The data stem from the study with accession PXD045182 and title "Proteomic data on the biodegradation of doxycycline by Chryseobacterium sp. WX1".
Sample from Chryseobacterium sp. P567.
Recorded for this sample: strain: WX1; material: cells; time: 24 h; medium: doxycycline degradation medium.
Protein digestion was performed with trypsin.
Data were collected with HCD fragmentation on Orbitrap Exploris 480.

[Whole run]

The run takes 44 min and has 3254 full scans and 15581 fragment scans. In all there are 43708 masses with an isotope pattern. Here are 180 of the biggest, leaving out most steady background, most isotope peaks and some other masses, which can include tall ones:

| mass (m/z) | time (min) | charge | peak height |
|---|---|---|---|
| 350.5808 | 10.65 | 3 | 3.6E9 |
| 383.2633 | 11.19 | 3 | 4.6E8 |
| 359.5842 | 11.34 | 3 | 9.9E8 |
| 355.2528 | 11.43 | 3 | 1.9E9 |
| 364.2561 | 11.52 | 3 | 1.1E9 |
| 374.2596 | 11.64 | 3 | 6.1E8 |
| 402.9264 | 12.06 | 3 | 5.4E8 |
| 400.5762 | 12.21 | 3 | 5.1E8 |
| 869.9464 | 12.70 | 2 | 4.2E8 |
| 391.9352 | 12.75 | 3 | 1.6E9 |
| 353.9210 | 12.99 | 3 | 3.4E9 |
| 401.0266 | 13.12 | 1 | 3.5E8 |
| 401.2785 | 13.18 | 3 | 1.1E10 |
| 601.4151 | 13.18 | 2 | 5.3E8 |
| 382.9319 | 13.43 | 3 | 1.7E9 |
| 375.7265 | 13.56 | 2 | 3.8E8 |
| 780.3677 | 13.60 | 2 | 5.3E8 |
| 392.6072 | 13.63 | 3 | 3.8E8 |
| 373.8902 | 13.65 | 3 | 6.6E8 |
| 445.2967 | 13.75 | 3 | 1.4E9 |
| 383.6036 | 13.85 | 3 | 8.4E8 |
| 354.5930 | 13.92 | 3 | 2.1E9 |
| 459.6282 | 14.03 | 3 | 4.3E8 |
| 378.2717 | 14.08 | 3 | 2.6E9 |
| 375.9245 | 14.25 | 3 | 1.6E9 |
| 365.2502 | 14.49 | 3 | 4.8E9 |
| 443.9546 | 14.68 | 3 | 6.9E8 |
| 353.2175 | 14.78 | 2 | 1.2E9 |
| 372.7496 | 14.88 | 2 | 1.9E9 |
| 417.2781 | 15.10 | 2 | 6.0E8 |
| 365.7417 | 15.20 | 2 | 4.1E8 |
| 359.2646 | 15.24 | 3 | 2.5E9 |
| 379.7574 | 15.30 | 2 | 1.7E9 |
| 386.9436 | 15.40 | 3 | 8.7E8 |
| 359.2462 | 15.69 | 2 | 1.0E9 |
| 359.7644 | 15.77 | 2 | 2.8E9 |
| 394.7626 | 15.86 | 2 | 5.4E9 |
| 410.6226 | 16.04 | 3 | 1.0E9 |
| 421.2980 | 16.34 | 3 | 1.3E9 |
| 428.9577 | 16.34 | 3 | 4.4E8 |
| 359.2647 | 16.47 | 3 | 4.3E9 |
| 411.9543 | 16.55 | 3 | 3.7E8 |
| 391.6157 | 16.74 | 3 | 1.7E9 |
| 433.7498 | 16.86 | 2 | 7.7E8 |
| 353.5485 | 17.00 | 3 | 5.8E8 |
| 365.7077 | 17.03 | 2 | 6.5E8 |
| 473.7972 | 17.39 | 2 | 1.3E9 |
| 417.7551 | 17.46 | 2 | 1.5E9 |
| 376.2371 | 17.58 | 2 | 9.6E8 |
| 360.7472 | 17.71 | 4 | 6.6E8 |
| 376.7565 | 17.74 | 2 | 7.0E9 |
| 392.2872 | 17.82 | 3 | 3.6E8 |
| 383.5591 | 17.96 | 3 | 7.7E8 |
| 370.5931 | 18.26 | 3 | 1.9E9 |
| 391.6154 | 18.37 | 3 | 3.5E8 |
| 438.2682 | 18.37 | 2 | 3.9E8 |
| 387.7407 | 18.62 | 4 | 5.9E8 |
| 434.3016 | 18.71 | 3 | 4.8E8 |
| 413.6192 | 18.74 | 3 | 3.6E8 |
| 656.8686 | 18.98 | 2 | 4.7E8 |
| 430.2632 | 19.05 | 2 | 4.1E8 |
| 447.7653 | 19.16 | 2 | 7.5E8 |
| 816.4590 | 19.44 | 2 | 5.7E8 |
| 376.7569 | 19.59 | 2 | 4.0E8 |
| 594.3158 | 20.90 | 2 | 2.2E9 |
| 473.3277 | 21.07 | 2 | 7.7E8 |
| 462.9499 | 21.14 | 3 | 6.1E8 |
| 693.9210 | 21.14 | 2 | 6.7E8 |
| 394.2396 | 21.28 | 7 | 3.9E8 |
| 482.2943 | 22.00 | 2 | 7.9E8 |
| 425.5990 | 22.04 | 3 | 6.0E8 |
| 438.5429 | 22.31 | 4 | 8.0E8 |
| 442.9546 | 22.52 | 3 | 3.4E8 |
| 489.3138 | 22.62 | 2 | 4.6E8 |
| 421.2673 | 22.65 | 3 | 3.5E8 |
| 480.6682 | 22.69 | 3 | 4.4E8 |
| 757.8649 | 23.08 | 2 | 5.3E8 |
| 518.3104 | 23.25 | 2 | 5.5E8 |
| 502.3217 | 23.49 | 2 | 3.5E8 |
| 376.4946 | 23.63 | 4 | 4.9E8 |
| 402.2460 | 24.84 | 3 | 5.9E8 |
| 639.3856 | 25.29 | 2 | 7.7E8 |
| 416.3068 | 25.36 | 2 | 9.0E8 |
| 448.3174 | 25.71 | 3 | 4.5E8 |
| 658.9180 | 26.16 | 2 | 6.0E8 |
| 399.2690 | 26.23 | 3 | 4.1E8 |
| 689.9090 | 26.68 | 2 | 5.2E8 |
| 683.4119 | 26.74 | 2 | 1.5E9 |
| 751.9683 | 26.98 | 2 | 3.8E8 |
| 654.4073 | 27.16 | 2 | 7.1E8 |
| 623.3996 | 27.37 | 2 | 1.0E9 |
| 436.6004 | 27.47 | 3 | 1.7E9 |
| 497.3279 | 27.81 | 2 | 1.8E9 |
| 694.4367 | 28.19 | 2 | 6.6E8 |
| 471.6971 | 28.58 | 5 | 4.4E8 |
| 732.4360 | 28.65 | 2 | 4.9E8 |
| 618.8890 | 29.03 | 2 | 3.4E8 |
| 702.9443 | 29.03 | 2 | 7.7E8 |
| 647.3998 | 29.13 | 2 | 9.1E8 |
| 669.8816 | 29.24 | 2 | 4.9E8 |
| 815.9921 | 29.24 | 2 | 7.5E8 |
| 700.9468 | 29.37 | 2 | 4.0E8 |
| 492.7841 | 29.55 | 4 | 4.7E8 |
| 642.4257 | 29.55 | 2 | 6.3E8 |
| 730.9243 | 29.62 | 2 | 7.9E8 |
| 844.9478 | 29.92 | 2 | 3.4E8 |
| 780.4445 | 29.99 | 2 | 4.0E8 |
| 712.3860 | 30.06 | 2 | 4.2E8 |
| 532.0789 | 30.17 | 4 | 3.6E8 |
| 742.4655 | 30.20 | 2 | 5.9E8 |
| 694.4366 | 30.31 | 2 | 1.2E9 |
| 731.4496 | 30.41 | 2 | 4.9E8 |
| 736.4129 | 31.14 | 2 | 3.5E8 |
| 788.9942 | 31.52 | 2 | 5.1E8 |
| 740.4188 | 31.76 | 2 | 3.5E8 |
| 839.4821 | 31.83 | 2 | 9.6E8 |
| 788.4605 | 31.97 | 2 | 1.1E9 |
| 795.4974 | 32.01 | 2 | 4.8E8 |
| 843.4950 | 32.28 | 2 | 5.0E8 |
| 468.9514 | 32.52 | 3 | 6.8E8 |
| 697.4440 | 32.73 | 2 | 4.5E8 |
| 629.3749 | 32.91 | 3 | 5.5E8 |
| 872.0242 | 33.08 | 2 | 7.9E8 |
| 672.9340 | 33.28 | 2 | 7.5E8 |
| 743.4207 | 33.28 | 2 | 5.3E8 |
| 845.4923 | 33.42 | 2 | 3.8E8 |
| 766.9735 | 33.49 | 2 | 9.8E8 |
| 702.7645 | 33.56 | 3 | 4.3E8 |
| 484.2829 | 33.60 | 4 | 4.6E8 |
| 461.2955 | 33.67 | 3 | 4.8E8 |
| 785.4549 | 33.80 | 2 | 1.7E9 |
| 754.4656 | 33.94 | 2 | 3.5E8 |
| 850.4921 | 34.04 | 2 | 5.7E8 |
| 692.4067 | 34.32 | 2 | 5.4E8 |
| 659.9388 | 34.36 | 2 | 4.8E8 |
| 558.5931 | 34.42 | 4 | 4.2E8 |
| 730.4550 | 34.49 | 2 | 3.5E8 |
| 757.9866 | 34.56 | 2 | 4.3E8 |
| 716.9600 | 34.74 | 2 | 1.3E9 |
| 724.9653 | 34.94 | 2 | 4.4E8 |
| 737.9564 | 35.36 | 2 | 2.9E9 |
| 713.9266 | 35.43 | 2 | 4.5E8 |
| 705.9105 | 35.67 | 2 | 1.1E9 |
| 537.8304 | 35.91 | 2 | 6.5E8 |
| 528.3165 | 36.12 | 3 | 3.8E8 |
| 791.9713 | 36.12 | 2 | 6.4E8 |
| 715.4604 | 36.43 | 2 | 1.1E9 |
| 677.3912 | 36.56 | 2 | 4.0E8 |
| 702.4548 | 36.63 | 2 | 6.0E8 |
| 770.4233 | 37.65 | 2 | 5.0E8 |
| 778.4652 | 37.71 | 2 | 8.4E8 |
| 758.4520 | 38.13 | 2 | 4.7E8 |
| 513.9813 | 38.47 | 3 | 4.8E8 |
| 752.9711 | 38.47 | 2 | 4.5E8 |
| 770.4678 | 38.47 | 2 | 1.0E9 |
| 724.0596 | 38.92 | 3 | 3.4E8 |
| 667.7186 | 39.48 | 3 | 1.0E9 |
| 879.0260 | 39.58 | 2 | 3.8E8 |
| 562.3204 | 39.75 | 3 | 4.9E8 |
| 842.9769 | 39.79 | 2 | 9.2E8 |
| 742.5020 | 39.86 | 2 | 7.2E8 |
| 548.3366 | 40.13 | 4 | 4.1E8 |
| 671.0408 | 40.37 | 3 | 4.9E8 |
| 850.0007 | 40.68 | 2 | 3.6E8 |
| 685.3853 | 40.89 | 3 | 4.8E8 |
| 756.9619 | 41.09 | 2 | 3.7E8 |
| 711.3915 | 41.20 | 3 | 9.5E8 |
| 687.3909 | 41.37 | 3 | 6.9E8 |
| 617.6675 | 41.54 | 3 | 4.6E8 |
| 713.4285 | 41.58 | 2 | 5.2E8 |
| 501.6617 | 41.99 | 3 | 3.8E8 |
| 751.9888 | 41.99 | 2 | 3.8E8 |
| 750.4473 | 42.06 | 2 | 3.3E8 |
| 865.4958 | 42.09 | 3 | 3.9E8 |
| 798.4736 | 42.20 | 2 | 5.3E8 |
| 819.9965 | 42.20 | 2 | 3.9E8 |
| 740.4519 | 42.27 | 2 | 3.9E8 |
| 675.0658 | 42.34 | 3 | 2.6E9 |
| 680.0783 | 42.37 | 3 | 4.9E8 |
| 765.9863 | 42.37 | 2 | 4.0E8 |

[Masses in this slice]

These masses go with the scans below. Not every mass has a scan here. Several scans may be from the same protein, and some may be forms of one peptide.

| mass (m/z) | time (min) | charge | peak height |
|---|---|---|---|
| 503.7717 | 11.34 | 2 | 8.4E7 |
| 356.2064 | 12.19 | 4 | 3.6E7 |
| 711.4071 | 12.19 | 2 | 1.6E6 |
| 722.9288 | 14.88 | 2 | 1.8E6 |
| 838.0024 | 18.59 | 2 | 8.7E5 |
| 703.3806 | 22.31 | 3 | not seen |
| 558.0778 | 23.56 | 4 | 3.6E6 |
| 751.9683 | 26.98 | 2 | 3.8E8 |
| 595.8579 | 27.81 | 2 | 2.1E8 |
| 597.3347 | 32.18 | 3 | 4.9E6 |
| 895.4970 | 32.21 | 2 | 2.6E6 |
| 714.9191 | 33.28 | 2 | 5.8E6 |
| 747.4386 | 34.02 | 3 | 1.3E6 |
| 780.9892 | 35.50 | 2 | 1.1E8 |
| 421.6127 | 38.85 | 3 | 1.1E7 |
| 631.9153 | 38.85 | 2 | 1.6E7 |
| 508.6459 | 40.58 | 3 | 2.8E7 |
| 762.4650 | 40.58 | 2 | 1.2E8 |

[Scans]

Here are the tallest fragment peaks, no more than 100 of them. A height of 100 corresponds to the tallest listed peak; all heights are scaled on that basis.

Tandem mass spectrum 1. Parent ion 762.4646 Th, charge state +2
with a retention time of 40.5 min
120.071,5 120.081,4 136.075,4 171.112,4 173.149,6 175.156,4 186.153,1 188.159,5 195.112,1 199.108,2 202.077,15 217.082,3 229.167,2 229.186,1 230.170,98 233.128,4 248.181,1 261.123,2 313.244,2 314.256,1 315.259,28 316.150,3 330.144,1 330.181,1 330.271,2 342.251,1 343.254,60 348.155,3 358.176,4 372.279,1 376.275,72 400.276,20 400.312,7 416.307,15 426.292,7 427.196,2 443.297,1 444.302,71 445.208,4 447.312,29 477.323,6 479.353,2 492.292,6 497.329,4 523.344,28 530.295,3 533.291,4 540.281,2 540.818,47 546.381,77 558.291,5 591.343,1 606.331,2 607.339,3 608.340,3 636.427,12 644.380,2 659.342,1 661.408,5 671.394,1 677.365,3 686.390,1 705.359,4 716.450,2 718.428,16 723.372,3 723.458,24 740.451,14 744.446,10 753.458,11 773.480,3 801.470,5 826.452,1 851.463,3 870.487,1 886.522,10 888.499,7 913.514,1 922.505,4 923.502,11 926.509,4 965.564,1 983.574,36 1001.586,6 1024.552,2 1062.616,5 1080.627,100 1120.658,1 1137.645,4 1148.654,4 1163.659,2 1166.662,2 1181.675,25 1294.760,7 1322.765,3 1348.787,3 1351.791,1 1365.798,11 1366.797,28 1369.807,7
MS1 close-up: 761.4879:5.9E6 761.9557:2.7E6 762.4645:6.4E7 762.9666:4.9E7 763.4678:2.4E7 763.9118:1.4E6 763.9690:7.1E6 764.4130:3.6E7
Suggested sequence: [TMT6plex]-LTPPYSLFK[TMT6plex] 99%
Interpreted peaks:
ion	m/z
imm F	120.08
imm Y	136.08
internal-TP-CO	171.11
internal-PP	195.11
internal-TP	199.11
cleaved tag	230.17
internal-PY-CO	233.13
internal-PY	261.12
a1	315.26
internal-PYS-H2O	330.14
b1	343.25
internal-PYS	348.16
internal-PPY	358.18
y1	376.28
a2	416.31
b2-H2O	426.29
b2	444.30
internal-PPYS	445.21
y6++	492.29
y2	523.34
y7++	540.82
internal-PPYSL	558.29
y8++	591.34
y3	636.43
internal-PPYSLF	705.36
y4	723.46
precursor-H2O++	753.46
a5	773.48
b5	801.47
b6-H2O	870.49
y5	886.52
b6	888.50
y6-H2O	965.56
y6	983.57
b7	1001.59
y7-H2O	1062.62
y7	1080.63
a8	1120.66
b8	1148.65
y8-H2O	1163.66
y8	1181.68

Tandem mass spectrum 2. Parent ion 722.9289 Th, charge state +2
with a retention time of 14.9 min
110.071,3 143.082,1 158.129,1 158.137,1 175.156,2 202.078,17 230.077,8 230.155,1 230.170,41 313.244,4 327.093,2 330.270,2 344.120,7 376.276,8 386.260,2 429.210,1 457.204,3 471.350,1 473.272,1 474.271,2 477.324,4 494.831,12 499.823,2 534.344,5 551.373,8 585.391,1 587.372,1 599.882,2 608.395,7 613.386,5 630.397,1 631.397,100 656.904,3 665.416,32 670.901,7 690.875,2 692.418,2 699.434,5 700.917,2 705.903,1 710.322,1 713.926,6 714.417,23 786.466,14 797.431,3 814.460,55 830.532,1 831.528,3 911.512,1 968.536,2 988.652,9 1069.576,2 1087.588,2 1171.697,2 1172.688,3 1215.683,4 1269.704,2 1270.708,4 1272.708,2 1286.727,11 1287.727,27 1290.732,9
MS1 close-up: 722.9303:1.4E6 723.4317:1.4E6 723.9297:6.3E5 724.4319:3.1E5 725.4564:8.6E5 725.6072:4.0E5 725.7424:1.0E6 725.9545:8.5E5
Suggested sequence: DNNLK[TMT6plex]PGTK[TMT6plex] 99%
Interpreted peaks:
ion	m/z
b2	230.08
cleaved tag	230.17
b3-NH3	327.09
b3	344.12
y1	376.28
a4	429.21
b4	457.20
internal-LK[TMT6plex]	471.35
y2	477.32
y5++	494.83
y3	534.34
y6++	551.37
internal-NLK[TMT6plex]	585.39
y7-NH3++	599.88
y7++	608.40
y4-H2O	613.39
y4	631.40
y8-NH3++	656.90
y8++	665.42
internal-NNLK[TMT6plex]	699.43
precursor-H2O++	713.93
precursor-NH3++	714.42
a5	786.47
b5-NH3	797.43
b5	814.46
b6	911.51
b7	968.54
y5	988.65
b8	1069.58

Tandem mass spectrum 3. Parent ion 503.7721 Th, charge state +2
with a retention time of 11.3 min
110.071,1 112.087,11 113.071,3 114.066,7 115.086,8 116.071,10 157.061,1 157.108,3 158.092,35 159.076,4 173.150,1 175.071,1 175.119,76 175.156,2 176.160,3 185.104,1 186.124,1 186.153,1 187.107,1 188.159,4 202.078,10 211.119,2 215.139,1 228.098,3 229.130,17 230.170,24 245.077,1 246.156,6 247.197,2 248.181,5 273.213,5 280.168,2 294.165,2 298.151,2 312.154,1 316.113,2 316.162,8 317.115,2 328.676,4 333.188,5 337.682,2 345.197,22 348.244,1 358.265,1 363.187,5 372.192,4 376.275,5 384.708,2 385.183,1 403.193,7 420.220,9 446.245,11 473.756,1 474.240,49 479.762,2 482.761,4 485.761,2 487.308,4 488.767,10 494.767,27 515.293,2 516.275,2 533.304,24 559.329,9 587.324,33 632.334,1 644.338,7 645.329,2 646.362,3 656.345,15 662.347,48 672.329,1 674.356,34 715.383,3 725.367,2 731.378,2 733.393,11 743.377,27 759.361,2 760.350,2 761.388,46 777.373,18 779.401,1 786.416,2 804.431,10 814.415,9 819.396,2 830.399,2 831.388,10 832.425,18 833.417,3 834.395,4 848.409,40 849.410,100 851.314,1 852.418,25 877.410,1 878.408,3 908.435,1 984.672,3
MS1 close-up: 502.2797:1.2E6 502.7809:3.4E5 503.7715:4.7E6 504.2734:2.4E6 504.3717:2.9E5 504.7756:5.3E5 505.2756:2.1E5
Suggested sequence: [TMT6plex]-DEISSAR 99%
Interpreted peaks:
ion	m/z
imm R-NH3	112.09
internal-SS-H2O	157.06
y1-H2O	157.11
y1-NH3	158.09
internal-SA	159.08
internal-SS	175.07
y1	175.12
y2-NH3	229.13
cleaved tag	230.17
y2	246.16
y3-NH3	316.16
y3	333.19
b1	345.20
y4-NH3	403.19
y4	420.22
a2	446.25
b2	474.24
precursor-H2O++	494.77
y5-H2O	515.29
y5-NH3	516.28
y5	533.30
a3	559.33
b3	587.32
y6-H2O	644.34
a4	646.36
b4-H2O	656.35
y6	662.35
b4	674.36
a5	733.39
b5-H2O	743.38
b5	761.39
a6	804.43
b6-H2O	814.42
b6	832.43

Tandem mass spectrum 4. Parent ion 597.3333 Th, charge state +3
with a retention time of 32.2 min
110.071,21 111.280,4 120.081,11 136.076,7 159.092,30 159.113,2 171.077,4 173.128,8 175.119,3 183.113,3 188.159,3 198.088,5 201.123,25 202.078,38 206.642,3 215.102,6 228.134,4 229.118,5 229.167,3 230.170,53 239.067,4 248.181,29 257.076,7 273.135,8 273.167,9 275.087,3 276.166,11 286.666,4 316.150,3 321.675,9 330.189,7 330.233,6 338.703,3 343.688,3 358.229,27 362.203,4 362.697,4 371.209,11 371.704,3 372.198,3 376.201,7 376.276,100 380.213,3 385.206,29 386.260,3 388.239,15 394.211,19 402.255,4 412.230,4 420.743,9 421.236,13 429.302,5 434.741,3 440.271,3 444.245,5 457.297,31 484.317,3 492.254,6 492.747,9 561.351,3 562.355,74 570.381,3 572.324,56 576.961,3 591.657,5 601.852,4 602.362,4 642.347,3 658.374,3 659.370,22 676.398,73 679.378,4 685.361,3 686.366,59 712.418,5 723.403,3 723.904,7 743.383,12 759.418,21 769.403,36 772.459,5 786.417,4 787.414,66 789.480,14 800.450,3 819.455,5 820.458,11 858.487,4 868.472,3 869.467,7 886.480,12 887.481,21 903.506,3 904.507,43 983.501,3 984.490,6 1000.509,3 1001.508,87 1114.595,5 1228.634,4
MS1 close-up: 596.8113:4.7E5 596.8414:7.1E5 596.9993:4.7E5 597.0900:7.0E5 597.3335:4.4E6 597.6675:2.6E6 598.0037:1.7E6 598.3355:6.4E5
Suggested sequence: [TMT6plex]-QVDNTVDINWK[TMT6plex] 99%
Interpreted peaks:
ion	m/z
imm W	159.09
internal-TV-CO	173.13
internal-TV-H2O	183.11
internal-TV	201.12
internal-VD	215.10
internal-IN	228.13
internal-DI	229.12
cleaved tag	230.17
y2-NH3++	273.17
internal-TVD	316.15
y3-NH3++	330.19
a1	330.23
y3++	338.70
b1	358.23
y1	376.28
a2	429.30
b2-NH3	440.27
y5-NH3++	444.25
b2	457.30
y2	562.36
b3	572.32
precursor-NH3+++	591.66
a4	658.37
y3-NH3	659.37
y3	676.40
b4	686.37
a5	759.42
b5-H2O	769.40
y4-NH3	772.46
b5	787.41
y4	789.48
a6	858.49
b6-H2O	868.47
b6	886.48
y5-NH3	887.48
y5	904.51
b7-H2O	983.50
b7-NH3	984.49
b7	1001.51
b8	1114.60
b9	1228.63

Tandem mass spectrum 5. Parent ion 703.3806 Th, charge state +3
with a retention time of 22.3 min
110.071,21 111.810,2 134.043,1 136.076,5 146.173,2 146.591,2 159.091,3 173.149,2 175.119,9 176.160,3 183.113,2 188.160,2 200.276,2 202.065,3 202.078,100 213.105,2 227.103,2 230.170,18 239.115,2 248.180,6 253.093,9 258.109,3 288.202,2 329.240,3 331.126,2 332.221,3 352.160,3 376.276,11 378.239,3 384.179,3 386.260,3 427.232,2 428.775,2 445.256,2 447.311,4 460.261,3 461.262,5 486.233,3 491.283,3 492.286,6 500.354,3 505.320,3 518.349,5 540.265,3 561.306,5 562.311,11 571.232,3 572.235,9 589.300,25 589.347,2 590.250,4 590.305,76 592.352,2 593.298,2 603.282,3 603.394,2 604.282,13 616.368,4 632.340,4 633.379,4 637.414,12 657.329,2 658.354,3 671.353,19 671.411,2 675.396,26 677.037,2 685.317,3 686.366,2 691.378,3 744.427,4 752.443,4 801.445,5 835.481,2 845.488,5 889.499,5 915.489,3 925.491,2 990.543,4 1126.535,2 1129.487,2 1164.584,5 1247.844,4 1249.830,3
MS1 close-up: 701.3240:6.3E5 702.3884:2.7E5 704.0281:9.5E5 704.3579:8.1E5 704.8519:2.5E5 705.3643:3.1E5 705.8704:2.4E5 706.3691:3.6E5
Suggested sequence: [TMT6plex]-VTWQGNTTTHDHVILR selected as M+1 90%
Interpreted peaks:
ion	m/z
imm H	110.07
imm W	159.09
y1	175.12
cleaved tag	230.17
y2	288.20
b1	329.24
y7++	445.26
y4	500.35
b3	616.37
y5	637.41
b4	744.43
y6	752.44
b5	801.45
y7	889.50
b6	915.49
y8	990.54

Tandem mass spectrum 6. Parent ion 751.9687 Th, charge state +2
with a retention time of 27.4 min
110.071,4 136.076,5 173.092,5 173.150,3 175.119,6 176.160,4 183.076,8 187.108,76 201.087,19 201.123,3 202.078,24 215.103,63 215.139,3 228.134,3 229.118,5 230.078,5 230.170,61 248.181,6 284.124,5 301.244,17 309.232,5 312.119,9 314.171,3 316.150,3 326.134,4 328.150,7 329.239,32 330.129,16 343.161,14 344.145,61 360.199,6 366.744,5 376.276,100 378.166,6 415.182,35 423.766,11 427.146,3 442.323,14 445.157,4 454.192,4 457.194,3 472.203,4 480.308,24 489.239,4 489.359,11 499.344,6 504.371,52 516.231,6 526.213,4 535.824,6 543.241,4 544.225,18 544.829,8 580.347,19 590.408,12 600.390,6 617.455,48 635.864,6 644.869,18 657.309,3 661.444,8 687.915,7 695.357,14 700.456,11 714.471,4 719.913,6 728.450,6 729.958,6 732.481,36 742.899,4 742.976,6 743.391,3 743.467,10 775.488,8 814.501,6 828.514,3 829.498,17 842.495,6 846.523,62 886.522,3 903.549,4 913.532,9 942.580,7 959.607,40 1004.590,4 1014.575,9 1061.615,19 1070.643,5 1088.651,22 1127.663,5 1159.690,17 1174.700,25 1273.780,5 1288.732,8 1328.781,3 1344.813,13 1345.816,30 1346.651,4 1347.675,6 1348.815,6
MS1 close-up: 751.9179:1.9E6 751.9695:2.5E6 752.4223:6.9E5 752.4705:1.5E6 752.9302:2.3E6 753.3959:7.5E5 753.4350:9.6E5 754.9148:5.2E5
Suggested sequence: [TMT6plex]-VLGTQNATLK[TMT6plex] 99%
Interpreted peaks:
ion	m/z
cleaved tag	230.17
a1	301.24
b1	329.24
y1	376.28
b2	442.32
y2	489.36
b3	499.34
y3	590.41
b4	600.39
y4	661.44
a5	700.46
b5	728.45
y5	775.49
a6	814.50
b6	842.50
y6-NH3	886.52
y6	903.55
b7	913.53
y7	1004.59
b8	1014.58
y8	1061.62
b9	1127.66
y9	1174.70

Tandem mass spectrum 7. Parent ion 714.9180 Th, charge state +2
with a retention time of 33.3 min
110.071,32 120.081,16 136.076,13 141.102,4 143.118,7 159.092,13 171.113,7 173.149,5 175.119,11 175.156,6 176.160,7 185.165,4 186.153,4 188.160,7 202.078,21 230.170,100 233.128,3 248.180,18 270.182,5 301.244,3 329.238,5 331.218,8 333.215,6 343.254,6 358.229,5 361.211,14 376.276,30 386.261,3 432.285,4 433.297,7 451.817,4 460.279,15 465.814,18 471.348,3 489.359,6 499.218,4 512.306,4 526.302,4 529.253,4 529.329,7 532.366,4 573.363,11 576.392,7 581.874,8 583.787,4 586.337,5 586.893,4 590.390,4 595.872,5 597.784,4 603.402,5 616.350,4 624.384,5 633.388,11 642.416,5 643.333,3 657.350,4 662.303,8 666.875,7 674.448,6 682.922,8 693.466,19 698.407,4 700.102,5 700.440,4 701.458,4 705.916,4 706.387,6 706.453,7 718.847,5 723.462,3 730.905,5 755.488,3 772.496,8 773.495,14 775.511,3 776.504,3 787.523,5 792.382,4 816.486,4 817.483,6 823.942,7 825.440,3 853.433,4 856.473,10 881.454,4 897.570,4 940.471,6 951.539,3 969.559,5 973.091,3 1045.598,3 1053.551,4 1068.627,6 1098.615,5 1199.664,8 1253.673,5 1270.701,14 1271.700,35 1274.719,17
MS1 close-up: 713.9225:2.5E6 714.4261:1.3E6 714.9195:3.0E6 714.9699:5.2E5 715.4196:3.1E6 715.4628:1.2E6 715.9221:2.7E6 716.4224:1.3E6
Suggested sequence: [TMT6plex]-TFNNFSLK[TMT6plex] 80%
Interpreted peaks:
ion	m/z
imm F	120.08
cleaved tag	230.17
b1	331.22
y1	376.28
b2-H2O	460.28
y2-H2O	471.35
y2	489.36
y3	576.39
precursor-H2O++	705.92
y4	723.46
a5	825.44
b5	853.43
b6	940.47
y6	951.54
b7	1053.55
y7	1098.62

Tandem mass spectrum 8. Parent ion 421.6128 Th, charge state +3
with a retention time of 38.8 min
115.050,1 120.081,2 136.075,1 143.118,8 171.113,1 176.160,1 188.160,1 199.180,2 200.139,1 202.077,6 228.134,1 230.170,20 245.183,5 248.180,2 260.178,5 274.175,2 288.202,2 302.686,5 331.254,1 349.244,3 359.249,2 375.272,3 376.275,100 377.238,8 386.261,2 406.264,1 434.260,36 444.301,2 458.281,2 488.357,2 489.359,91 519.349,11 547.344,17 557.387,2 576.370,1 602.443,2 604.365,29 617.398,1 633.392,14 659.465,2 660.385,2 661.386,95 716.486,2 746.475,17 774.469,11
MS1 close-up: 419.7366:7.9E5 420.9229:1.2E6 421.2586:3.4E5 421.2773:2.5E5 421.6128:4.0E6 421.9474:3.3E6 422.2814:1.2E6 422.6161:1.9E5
Suggested sequence: [TMT6plex]-FGIGGILK[TMT6plex] 99%
Interpreted peaks:
ion	m/z
internal-GG	115.05
imm F	120.08
internal-GI-CO	143.12
internal-GI	171.11
internal-GIG	228.13
cleaved tag	230.17
y2++	245.18
a1	349.24
y1-NH3	359.25
y1	376.28
b1	377.24
a2	406.26
b2	434.26
y2	489.36
a3	519.35
b3	547.34
a4	576.37
y3	602.44
b4	604.37
a5	633.39
y4	659.47
b5	661.39
y5	716.49
a6	746.48
b6	774.47

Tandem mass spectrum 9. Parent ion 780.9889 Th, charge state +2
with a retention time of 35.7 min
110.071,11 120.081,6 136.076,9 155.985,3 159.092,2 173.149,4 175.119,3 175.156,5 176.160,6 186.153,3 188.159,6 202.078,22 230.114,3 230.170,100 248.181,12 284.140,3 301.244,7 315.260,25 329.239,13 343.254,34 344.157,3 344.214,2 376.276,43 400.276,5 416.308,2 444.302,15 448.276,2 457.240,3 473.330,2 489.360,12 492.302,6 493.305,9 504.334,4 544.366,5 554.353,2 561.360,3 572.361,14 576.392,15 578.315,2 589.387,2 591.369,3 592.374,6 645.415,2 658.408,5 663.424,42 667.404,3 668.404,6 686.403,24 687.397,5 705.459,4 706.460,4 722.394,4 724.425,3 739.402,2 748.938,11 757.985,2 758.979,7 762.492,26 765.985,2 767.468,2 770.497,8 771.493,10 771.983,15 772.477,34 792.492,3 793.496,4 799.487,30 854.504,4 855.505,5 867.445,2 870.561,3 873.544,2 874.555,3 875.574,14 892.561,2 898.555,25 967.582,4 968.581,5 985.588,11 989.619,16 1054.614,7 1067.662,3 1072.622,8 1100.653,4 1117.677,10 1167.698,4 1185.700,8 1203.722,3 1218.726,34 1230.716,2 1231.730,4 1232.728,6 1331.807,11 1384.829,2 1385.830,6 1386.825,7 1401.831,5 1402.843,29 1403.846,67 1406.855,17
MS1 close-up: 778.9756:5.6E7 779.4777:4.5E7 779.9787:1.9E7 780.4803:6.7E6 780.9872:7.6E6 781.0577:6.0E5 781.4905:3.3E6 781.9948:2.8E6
Suggested sequence: [TMT6plex]-ITQNLVSSLK[TMT6plex] 99%
Interpreted peaks:
ion	m/z
internal-TQ	230.11
cleaved tag	230.17
a1	315.26
b1	343.25
internal-TQN	344.16
y1	376.28
a2	416.31
b2	444.30
internal-TQNL	457.24
y2	489.36
a3	544.37
b3-H2O	554.35
b3	572.36
y3	576.39
y4-H2O	645.42
a4	658.41
y4	663.42
b4	686.40
y5	762.49
a5	771.49
precursor-H2O++	771.98
precursor-NH3++	772.48
b5	799.49
a6	870.56
y6	875.57
b6	898.56
b7-H2O	967.58
b7-H2O isotope	968.58
b7	985.59
y7	989.62
b8-H2O	1054.61
b8	1072.62
y8-NH3	1100.65
y8	1117.68
b9-H2O	1167.70
b9	1185.70
y9	1218.73

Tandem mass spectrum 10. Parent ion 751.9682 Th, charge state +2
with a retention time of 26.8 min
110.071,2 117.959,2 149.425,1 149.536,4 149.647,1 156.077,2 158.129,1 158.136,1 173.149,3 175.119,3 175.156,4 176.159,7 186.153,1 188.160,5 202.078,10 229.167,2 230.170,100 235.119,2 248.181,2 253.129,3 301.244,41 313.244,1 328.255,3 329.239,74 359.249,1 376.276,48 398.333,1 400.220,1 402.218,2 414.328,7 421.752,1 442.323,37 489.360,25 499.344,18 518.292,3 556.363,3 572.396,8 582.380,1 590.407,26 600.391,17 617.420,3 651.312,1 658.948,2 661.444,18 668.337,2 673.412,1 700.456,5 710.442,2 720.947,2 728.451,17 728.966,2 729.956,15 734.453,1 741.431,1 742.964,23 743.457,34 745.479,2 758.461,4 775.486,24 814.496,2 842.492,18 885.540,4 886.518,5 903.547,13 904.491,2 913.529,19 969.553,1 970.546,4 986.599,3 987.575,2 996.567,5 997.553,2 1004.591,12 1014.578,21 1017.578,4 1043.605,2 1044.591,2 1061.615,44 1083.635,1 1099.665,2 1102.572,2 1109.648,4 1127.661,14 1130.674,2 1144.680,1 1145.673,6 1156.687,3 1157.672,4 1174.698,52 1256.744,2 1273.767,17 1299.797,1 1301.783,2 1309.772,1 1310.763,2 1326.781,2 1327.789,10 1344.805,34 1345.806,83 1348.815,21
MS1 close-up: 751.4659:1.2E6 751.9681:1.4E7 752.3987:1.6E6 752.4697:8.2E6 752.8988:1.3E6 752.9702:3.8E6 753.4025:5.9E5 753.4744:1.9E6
The same precursor as scan 6. The peaks in common include scan 6's y2, y3, y4, y5, y6, y7, y8 and y9.
Suggested sequence: [TMT6plex]-VLGTQNATLK[TMT6plex] 99%
Interpreted peaks:
ion	m/z
cleaved tag	230.17
a1	301.24
b1	329.24
y1-NH3	359.25
y1	376.28
internal-LGTQ	400.22
a2	414.33
b2	442.32
y2	489.36
b3	499.34
y3-H2O	572.40
b4-H2O	582.38
y3	590.41
b4	600.39
y4	661.44
a5	700.46
b5-H2O	710.44
b5	728.45
precursor-H2O++	742.96
precursor-NH3++	743.46
y5-NH3	758.46
y5	775.49
a6	814.50
b6	842.49
y6-H2O	885.54
y6-NH3	886.52
y6	903.55
b7	913.53
y7-NH3	987.58
b8-H2O	996.57
b8-NH3	997.55
y7	1004.59
b8	1014.58
y8-H2O	1043.61
y8-NH3	1044.59
y8	1061.62
a9	1099.67
b9-H2O	1109.65
b9	1127.66
y9-H2O	1156.69
y9-NH3	1157.67
y9	1174.70

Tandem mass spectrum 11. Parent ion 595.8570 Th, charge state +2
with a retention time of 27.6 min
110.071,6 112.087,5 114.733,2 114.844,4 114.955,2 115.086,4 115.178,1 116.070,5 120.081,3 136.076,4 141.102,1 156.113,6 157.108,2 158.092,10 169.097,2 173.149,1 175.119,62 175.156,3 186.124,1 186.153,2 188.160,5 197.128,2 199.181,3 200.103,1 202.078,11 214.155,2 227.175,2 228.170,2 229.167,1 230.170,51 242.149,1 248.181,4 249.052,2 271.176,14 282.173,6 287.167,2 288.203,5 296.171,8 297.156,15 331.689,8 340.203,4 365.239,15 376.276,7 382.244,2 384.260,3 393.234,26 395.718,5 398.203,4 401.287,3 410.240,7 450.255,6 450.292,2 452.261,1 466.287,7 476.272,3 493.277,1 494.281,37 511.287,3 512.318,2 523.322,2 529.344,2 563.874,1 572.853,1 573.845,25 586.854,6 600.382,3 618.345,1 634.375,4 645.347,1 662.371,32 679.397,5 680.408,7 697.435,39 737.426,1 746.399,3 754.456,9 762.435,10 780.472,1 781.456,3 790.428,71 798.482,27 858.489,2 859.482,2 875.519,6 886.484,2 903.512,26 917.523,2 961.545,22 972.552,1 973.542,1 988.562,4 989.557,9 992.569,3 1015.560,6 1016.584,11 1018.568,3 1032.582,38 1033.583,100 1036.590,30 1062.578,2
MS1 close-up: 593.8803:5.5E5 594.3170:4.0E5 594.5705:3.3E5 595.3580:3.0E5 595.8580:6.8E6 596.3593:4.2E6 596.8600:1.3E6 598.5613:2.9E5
Suggested sequence: [TMT6plex]-YTPAQILR 99%
Interpreted peaks:
ion	m/z
imm R-NH3	112.09
imm Y	136.08
internal-PA-CO	141.10
y1-H2O	157.11
y1-NH3	158.09
internal-PA	169.10
y1	175.12
internal-IL-CO	199.18
internal-AQ	200.10
internal-QI-CO	214.16
internal-IL	227.18
cleaved tag	230.17
internal-QI	242.15
y2-NH3	271.18
y2	288.20
internal-PAQ	297.16
a1	365.24
y3-NH3	384.26
b1	393.23
internal-TPAQ	398.20
y3	401.29
internal-PAQI	410.24
a2	466.29
b2-H2O	476.27
b2	494.28
y4-NH3	512.32
internal-PAQIL	523.32
y4	529.34
precursor-H2O++	586.85
y5	600.38
a4	634.38
b4	662.37
y6-NH3	680.41
y6	697.44
a5	762.44
y7-H2O	780.47
y7-NH3	781.46
b5	790.43
y7	798.48
a6	875.52
b6-NH3	886.48
b6	903.51

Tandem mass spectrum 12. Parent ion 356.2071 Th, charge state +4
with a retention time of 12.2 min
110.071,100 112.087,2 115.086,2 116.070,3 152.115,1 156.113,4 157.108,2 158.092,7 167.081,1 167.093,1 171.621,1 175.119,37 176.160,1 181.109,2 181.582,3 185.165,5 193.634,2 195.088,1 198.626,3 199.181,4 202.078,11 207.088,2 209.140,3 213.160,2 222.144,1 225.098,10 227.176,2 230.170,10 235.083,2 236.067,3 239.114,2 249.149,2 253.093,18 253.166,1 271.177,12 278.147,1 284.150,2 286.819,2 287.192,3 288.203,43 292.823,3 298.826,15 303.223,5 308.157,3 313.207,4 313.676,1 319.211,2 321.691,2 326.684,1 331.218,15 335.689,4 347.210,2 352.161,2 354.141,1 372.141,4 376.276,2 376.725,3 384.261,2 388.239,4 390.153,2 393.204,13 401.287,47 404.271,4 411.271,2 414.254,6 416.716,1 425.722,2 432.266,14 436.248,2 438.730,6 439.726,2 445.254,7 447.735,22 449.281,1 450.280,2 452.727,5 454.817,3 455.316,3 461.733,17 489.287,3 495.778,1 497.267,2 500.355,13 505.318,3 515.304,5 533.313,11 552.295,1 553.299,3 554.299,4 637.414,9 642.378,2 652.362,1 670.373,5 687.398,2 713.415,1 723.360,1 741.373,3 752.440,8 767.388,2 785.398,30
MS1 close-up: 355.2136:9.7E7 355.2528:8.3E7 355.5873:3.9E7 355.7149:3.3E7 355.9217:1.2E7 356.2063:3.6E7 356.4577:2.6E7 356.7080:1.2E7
Suggested sequence: [TMT6plex]-TTTHDHVILR 99%
Interpreted peaks:
ion	m/z
imm H	110.07
imm R-NH3	112.09
y1-H2O	157.11
y1-NH3	158.09
y1	175.12
internal-VI-CO	185.17
internal-IL-CO	199.18
internal-VI	213.16
internal-HD-CO	225.10
internal-IL	227.18
cleaved tag	230.17
internal-TH	239.11
internal-HD	253.09
y2-NH3	271.18
y2	288.20
a1	303.22
b6+++	308.16
y5++	319.21
b4-H2O++	326.68
b1	331.22
b4++	335.69
internal-DHV	352.16
internal-THD	354.14
y6++	376.73
y3-NH3	384.26
internal-HDH	390.15
b5++	393.20
y3	401.29
a2	404.27
b2-H2O	414.25
b2	432.27
y7-H2O++	436.25
y7++	445.25
b6-H2O++	452.73
b6++	461.73
y8++	495.78
y4	500.36
a3	505.32
b3-H2O	515.30
b3	533.31
y5	637.41
a4	642.38
b4-H2O	652.36
b4	670.37
y6	752.44
b5-H2O	767.39
b5	785.40

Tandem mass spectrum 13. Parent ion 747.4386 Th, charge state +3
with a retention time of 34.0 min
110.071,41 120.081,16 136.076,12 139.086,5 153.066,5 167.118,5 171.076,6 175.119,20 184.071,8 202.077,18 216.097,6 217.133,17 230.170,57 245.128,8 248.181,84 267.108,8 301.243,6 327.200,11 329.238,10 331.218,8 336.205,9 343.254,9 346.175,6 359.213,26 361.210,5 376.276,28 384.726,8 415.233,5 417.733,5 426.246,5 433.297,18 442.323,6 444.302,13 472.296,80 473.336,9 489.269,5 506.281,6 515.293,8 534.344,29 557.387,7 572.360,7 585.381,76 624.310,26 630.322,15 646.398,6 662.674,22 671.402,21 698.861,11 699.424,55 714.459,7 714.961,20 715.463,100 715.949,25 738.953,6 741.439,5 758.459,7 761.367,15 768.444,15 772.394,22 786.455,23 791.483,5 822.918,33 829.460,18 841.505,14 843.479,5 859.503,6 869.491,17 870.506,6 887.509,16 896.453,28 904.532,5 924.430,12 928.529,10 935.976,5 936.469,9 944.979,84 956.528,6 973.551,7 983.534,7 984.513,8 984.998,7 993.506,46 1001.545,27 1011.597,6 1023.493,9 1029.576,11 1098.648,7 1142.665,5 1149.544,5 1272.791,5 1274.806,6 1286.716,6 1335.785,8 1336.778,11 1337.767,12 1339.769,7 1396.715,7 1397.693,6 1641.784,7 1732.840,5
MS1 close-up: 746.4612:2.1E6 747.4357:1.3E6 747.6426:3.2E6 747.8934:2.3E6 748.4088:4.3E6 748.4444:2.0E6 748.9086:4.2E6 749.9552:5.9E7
Suggested sequence: [TMT6plex]-TLQQEVTLSGIGLHTGK[TMT6plex] 99%
Interpreted peaks:
ion	m/z
imm H	110.07
cleaved tag	230.17
y4-H2O++	327.20
b1	331.22
y4++	336.21
y1	376.28
y2	433.30
b2	444.30
y3	534.34
b3	572.36
y4	671.40
precursor-H2O+++	741.44
b5	829.46
y6	841.51
b6	928.53
b7	1029.58
y9	1098.65
b8	1142.67
b10	1286.72

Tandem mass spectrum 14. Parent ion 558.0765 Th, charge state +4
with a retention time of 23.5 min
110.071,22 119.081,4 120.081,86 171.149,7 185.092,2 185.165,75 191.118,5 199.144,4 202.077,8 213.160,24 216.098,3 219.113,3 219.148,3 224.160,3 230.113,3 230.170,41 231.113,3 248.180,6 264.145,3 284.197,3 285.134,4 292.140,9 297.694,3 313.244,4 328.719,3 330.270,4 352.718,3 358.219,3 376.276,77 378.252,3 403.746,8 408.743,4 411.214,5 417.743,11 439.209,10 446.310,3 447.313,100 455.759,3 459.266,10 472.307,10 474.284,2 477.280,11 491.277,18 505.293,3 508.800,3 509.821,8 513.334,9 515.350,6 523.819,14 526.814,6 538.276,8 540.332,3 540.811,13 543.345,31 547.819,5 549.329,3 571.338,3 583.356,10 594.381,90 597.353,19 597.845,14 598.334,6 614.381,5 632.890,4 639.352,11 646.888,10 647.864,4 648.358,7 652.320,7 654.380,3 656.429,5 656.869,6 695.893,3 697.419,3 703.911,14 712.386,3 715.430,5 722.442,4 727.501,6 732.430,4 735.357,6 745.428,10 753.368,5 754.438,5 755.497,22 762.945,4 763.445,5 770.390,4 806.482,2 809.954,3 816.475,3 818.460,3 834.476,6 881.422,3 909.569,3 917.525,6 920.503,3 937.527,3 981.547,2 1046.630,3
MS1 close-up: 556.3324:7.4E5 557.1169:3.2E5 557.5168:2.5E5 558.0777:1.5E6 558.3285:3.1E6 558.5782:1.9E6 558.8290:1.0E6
Suggested sequence: VIANK[TMT6plex]PGHFVNTQFAK[TMT6plex] 99%
Interpreted peaks:
ion	m/z
imm H	110.07
imm F	120.08
a2	185.17
internal-FA-CO	191.12
b2	213.16
internal-NT	216.10
internal-FA	219.11
y2++	224.16
internal-TQ	230.11
cleaved tag	230.17
b3	284.20
internal-HF	285.13
internal-PGH	292.14
y3++	297.69
y1	376.28
b5++	378.25
internal-PGHF	439.21
y2	447.31
internal-NK[TMT6plex]	472.31
b8++	523.82
internal-PGHFV	538.28
internal-ANK[TMT6plex]	543.35
y3	594.38
b9++	597.35
b10++	646.89
internal-PGHFVN	652.32
internal-IANK[TMT6plex]	656.43
b11++	703.91
y4	722.44
a5	727.50
b12-H2O++	745.43
b12++	754.44
b5	755.50
b13-NH3++	809.95
b13++	818.46
b7	909.57
y6-NH3	920.50
y6	937.53
b8	1046.63

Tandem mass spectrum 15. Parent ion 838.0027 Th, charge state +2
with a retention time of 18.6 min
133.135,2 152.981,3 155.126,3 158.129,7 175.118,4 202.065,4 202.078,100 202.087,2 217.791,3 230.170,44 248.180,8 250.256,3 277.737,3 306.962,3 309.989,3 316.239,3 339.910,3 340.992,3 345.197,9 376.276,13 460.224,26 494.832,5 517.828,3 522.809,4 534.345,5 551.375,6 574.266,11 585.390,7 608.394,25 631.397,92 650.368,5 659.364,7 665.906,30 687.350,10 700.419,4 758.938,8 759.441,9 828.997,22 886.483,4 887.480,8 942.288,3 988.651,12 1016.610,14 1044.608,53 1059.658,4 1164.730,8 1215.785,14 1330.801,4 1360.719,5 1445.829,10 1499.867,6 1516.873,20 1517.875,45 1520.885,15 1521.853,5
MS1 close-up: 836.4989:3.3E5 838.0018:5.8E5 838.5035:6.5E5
Against scan 2, this peptide measures about 230.15 Da heavier. Shared peaks include that scan's y1, y3, y4, y5, y5++, y6++ and y7++. Moved by the same mass: scan 2's b2 to 460.22, b3 to 574.27, b4 to 687.35, b5 to 1044.61.
Suggested sequence: [TMT6plex]-DN[Deamidated]NLK[TMT6plex]PGTK[TMT6plex] 99%
Interpreted peaks:
ion	m/z
cleaved tag	230.17
b1	345.20
y1	376.28
b2	460.22
y5++	494.83
b5++	522.81
y3	534.35
y6++	551.38
b3	574.27
internal-NLK[TMT6plex]	585.39
y7++	608.39
y4	631.40
b8++	650.37
y8++	665.91
b4	687.35
internal-N[Deamidated]NLK[TMT6plex]	700.42
precursor-H2O++	829.00
y5	988.65
a5	1016.61
b5	1044.61
y7	1215.79
y8	1330.80

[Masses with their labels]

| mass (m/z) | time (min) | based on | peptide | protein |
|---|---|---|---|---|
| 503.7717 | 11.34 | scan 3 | [TMT6plex]-DEISSAR | fabZ |
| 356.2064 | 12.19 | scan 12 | [TMT6plex]-TTTHDHVILR | bamA |
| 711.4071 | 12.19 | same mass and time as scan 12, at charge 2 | [TMT6plex]-TTTHDHVILR | bamA |
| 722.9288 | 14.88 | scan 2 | DNNLK[TMT6plex]PGTK[TMT6plex] | bamA |
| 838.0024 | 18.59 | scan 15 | [TMT6plex]-DN[Deamidated]NLK[TMT6plex]PGTK[TMT6plex] | bamA |
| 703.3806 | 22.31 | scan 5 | [TMT6plex]-VTWQGNTTTHDHVILR selected as M+1 | bamA |
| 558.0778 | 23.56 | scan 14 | VIANK[TMT6plex]PGHFVNTQFAK[TMT6plex] | fabZ |
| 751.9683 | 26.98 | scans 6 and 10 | [TMT6plex]-VLGTQNATLK[TMT6plex] | fabZ |
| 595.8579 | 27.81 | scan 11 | [TMT6plex]-YTPAQILR | bamA |
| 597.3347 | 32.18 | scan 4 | [TMT6plex]-QVDNTVDINWK[TMT6plex] | bamA |
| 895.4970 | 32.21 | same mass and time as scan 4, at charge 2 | [TMT6plex]-QVDNTVDINWK[TMT6plex] | bamA |
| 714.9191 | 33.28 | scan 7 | [TMT6plex]-TFNNFSLK[TMT6plex] (uncertain) | bamA, if the peptide is right |
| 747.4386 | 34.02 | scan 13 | [TMT6plex]-TLQQEVTLSGIGLHTGK[TMT6plex] | fabZ |
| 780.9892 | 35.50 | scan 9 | [TMT6plex]-ITQNLVSSLK[TMT6plex] | bamA |
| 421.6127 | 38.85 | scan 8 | [TMT6plex]-FGIGGILK[TMT6plex] | bamA |
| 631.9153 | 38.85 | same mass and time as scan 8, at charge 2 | [TMT6plex]-FGIGGILK[TMT6plex] | bamA |
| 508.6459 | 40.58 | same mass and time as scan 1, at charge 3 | [TMT6plex]-LTPPYSLFK[TMT6plex] | bamA |
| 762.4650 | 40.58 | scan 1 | [TMT6plex]-LTPPYSLFK[TMT6plex] | bamA |

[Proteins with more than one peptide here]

- Scans 1, 2, 4, 5, 8, 9, 11, 12 and 15: 8 peptides of Outer membrane protein assembly factor BamA (bamA, A0A411DNP8, Chryseobacterium indologenes). These scans cover residues 55-62, 140-158, 232-239, 388-403, 444-454 and 641-649 of its 844 residues. Scan 7 may belong here too.
- Scans 3, 6, 10, 13 and 14: 4 peptides of Multifunctional fusion protein (fabZ, A0A411DJN2, Chryseobacterium indologenes). These scans cover residues 7-23, 167-176, 183-189 and 281-296 of its 465 residues.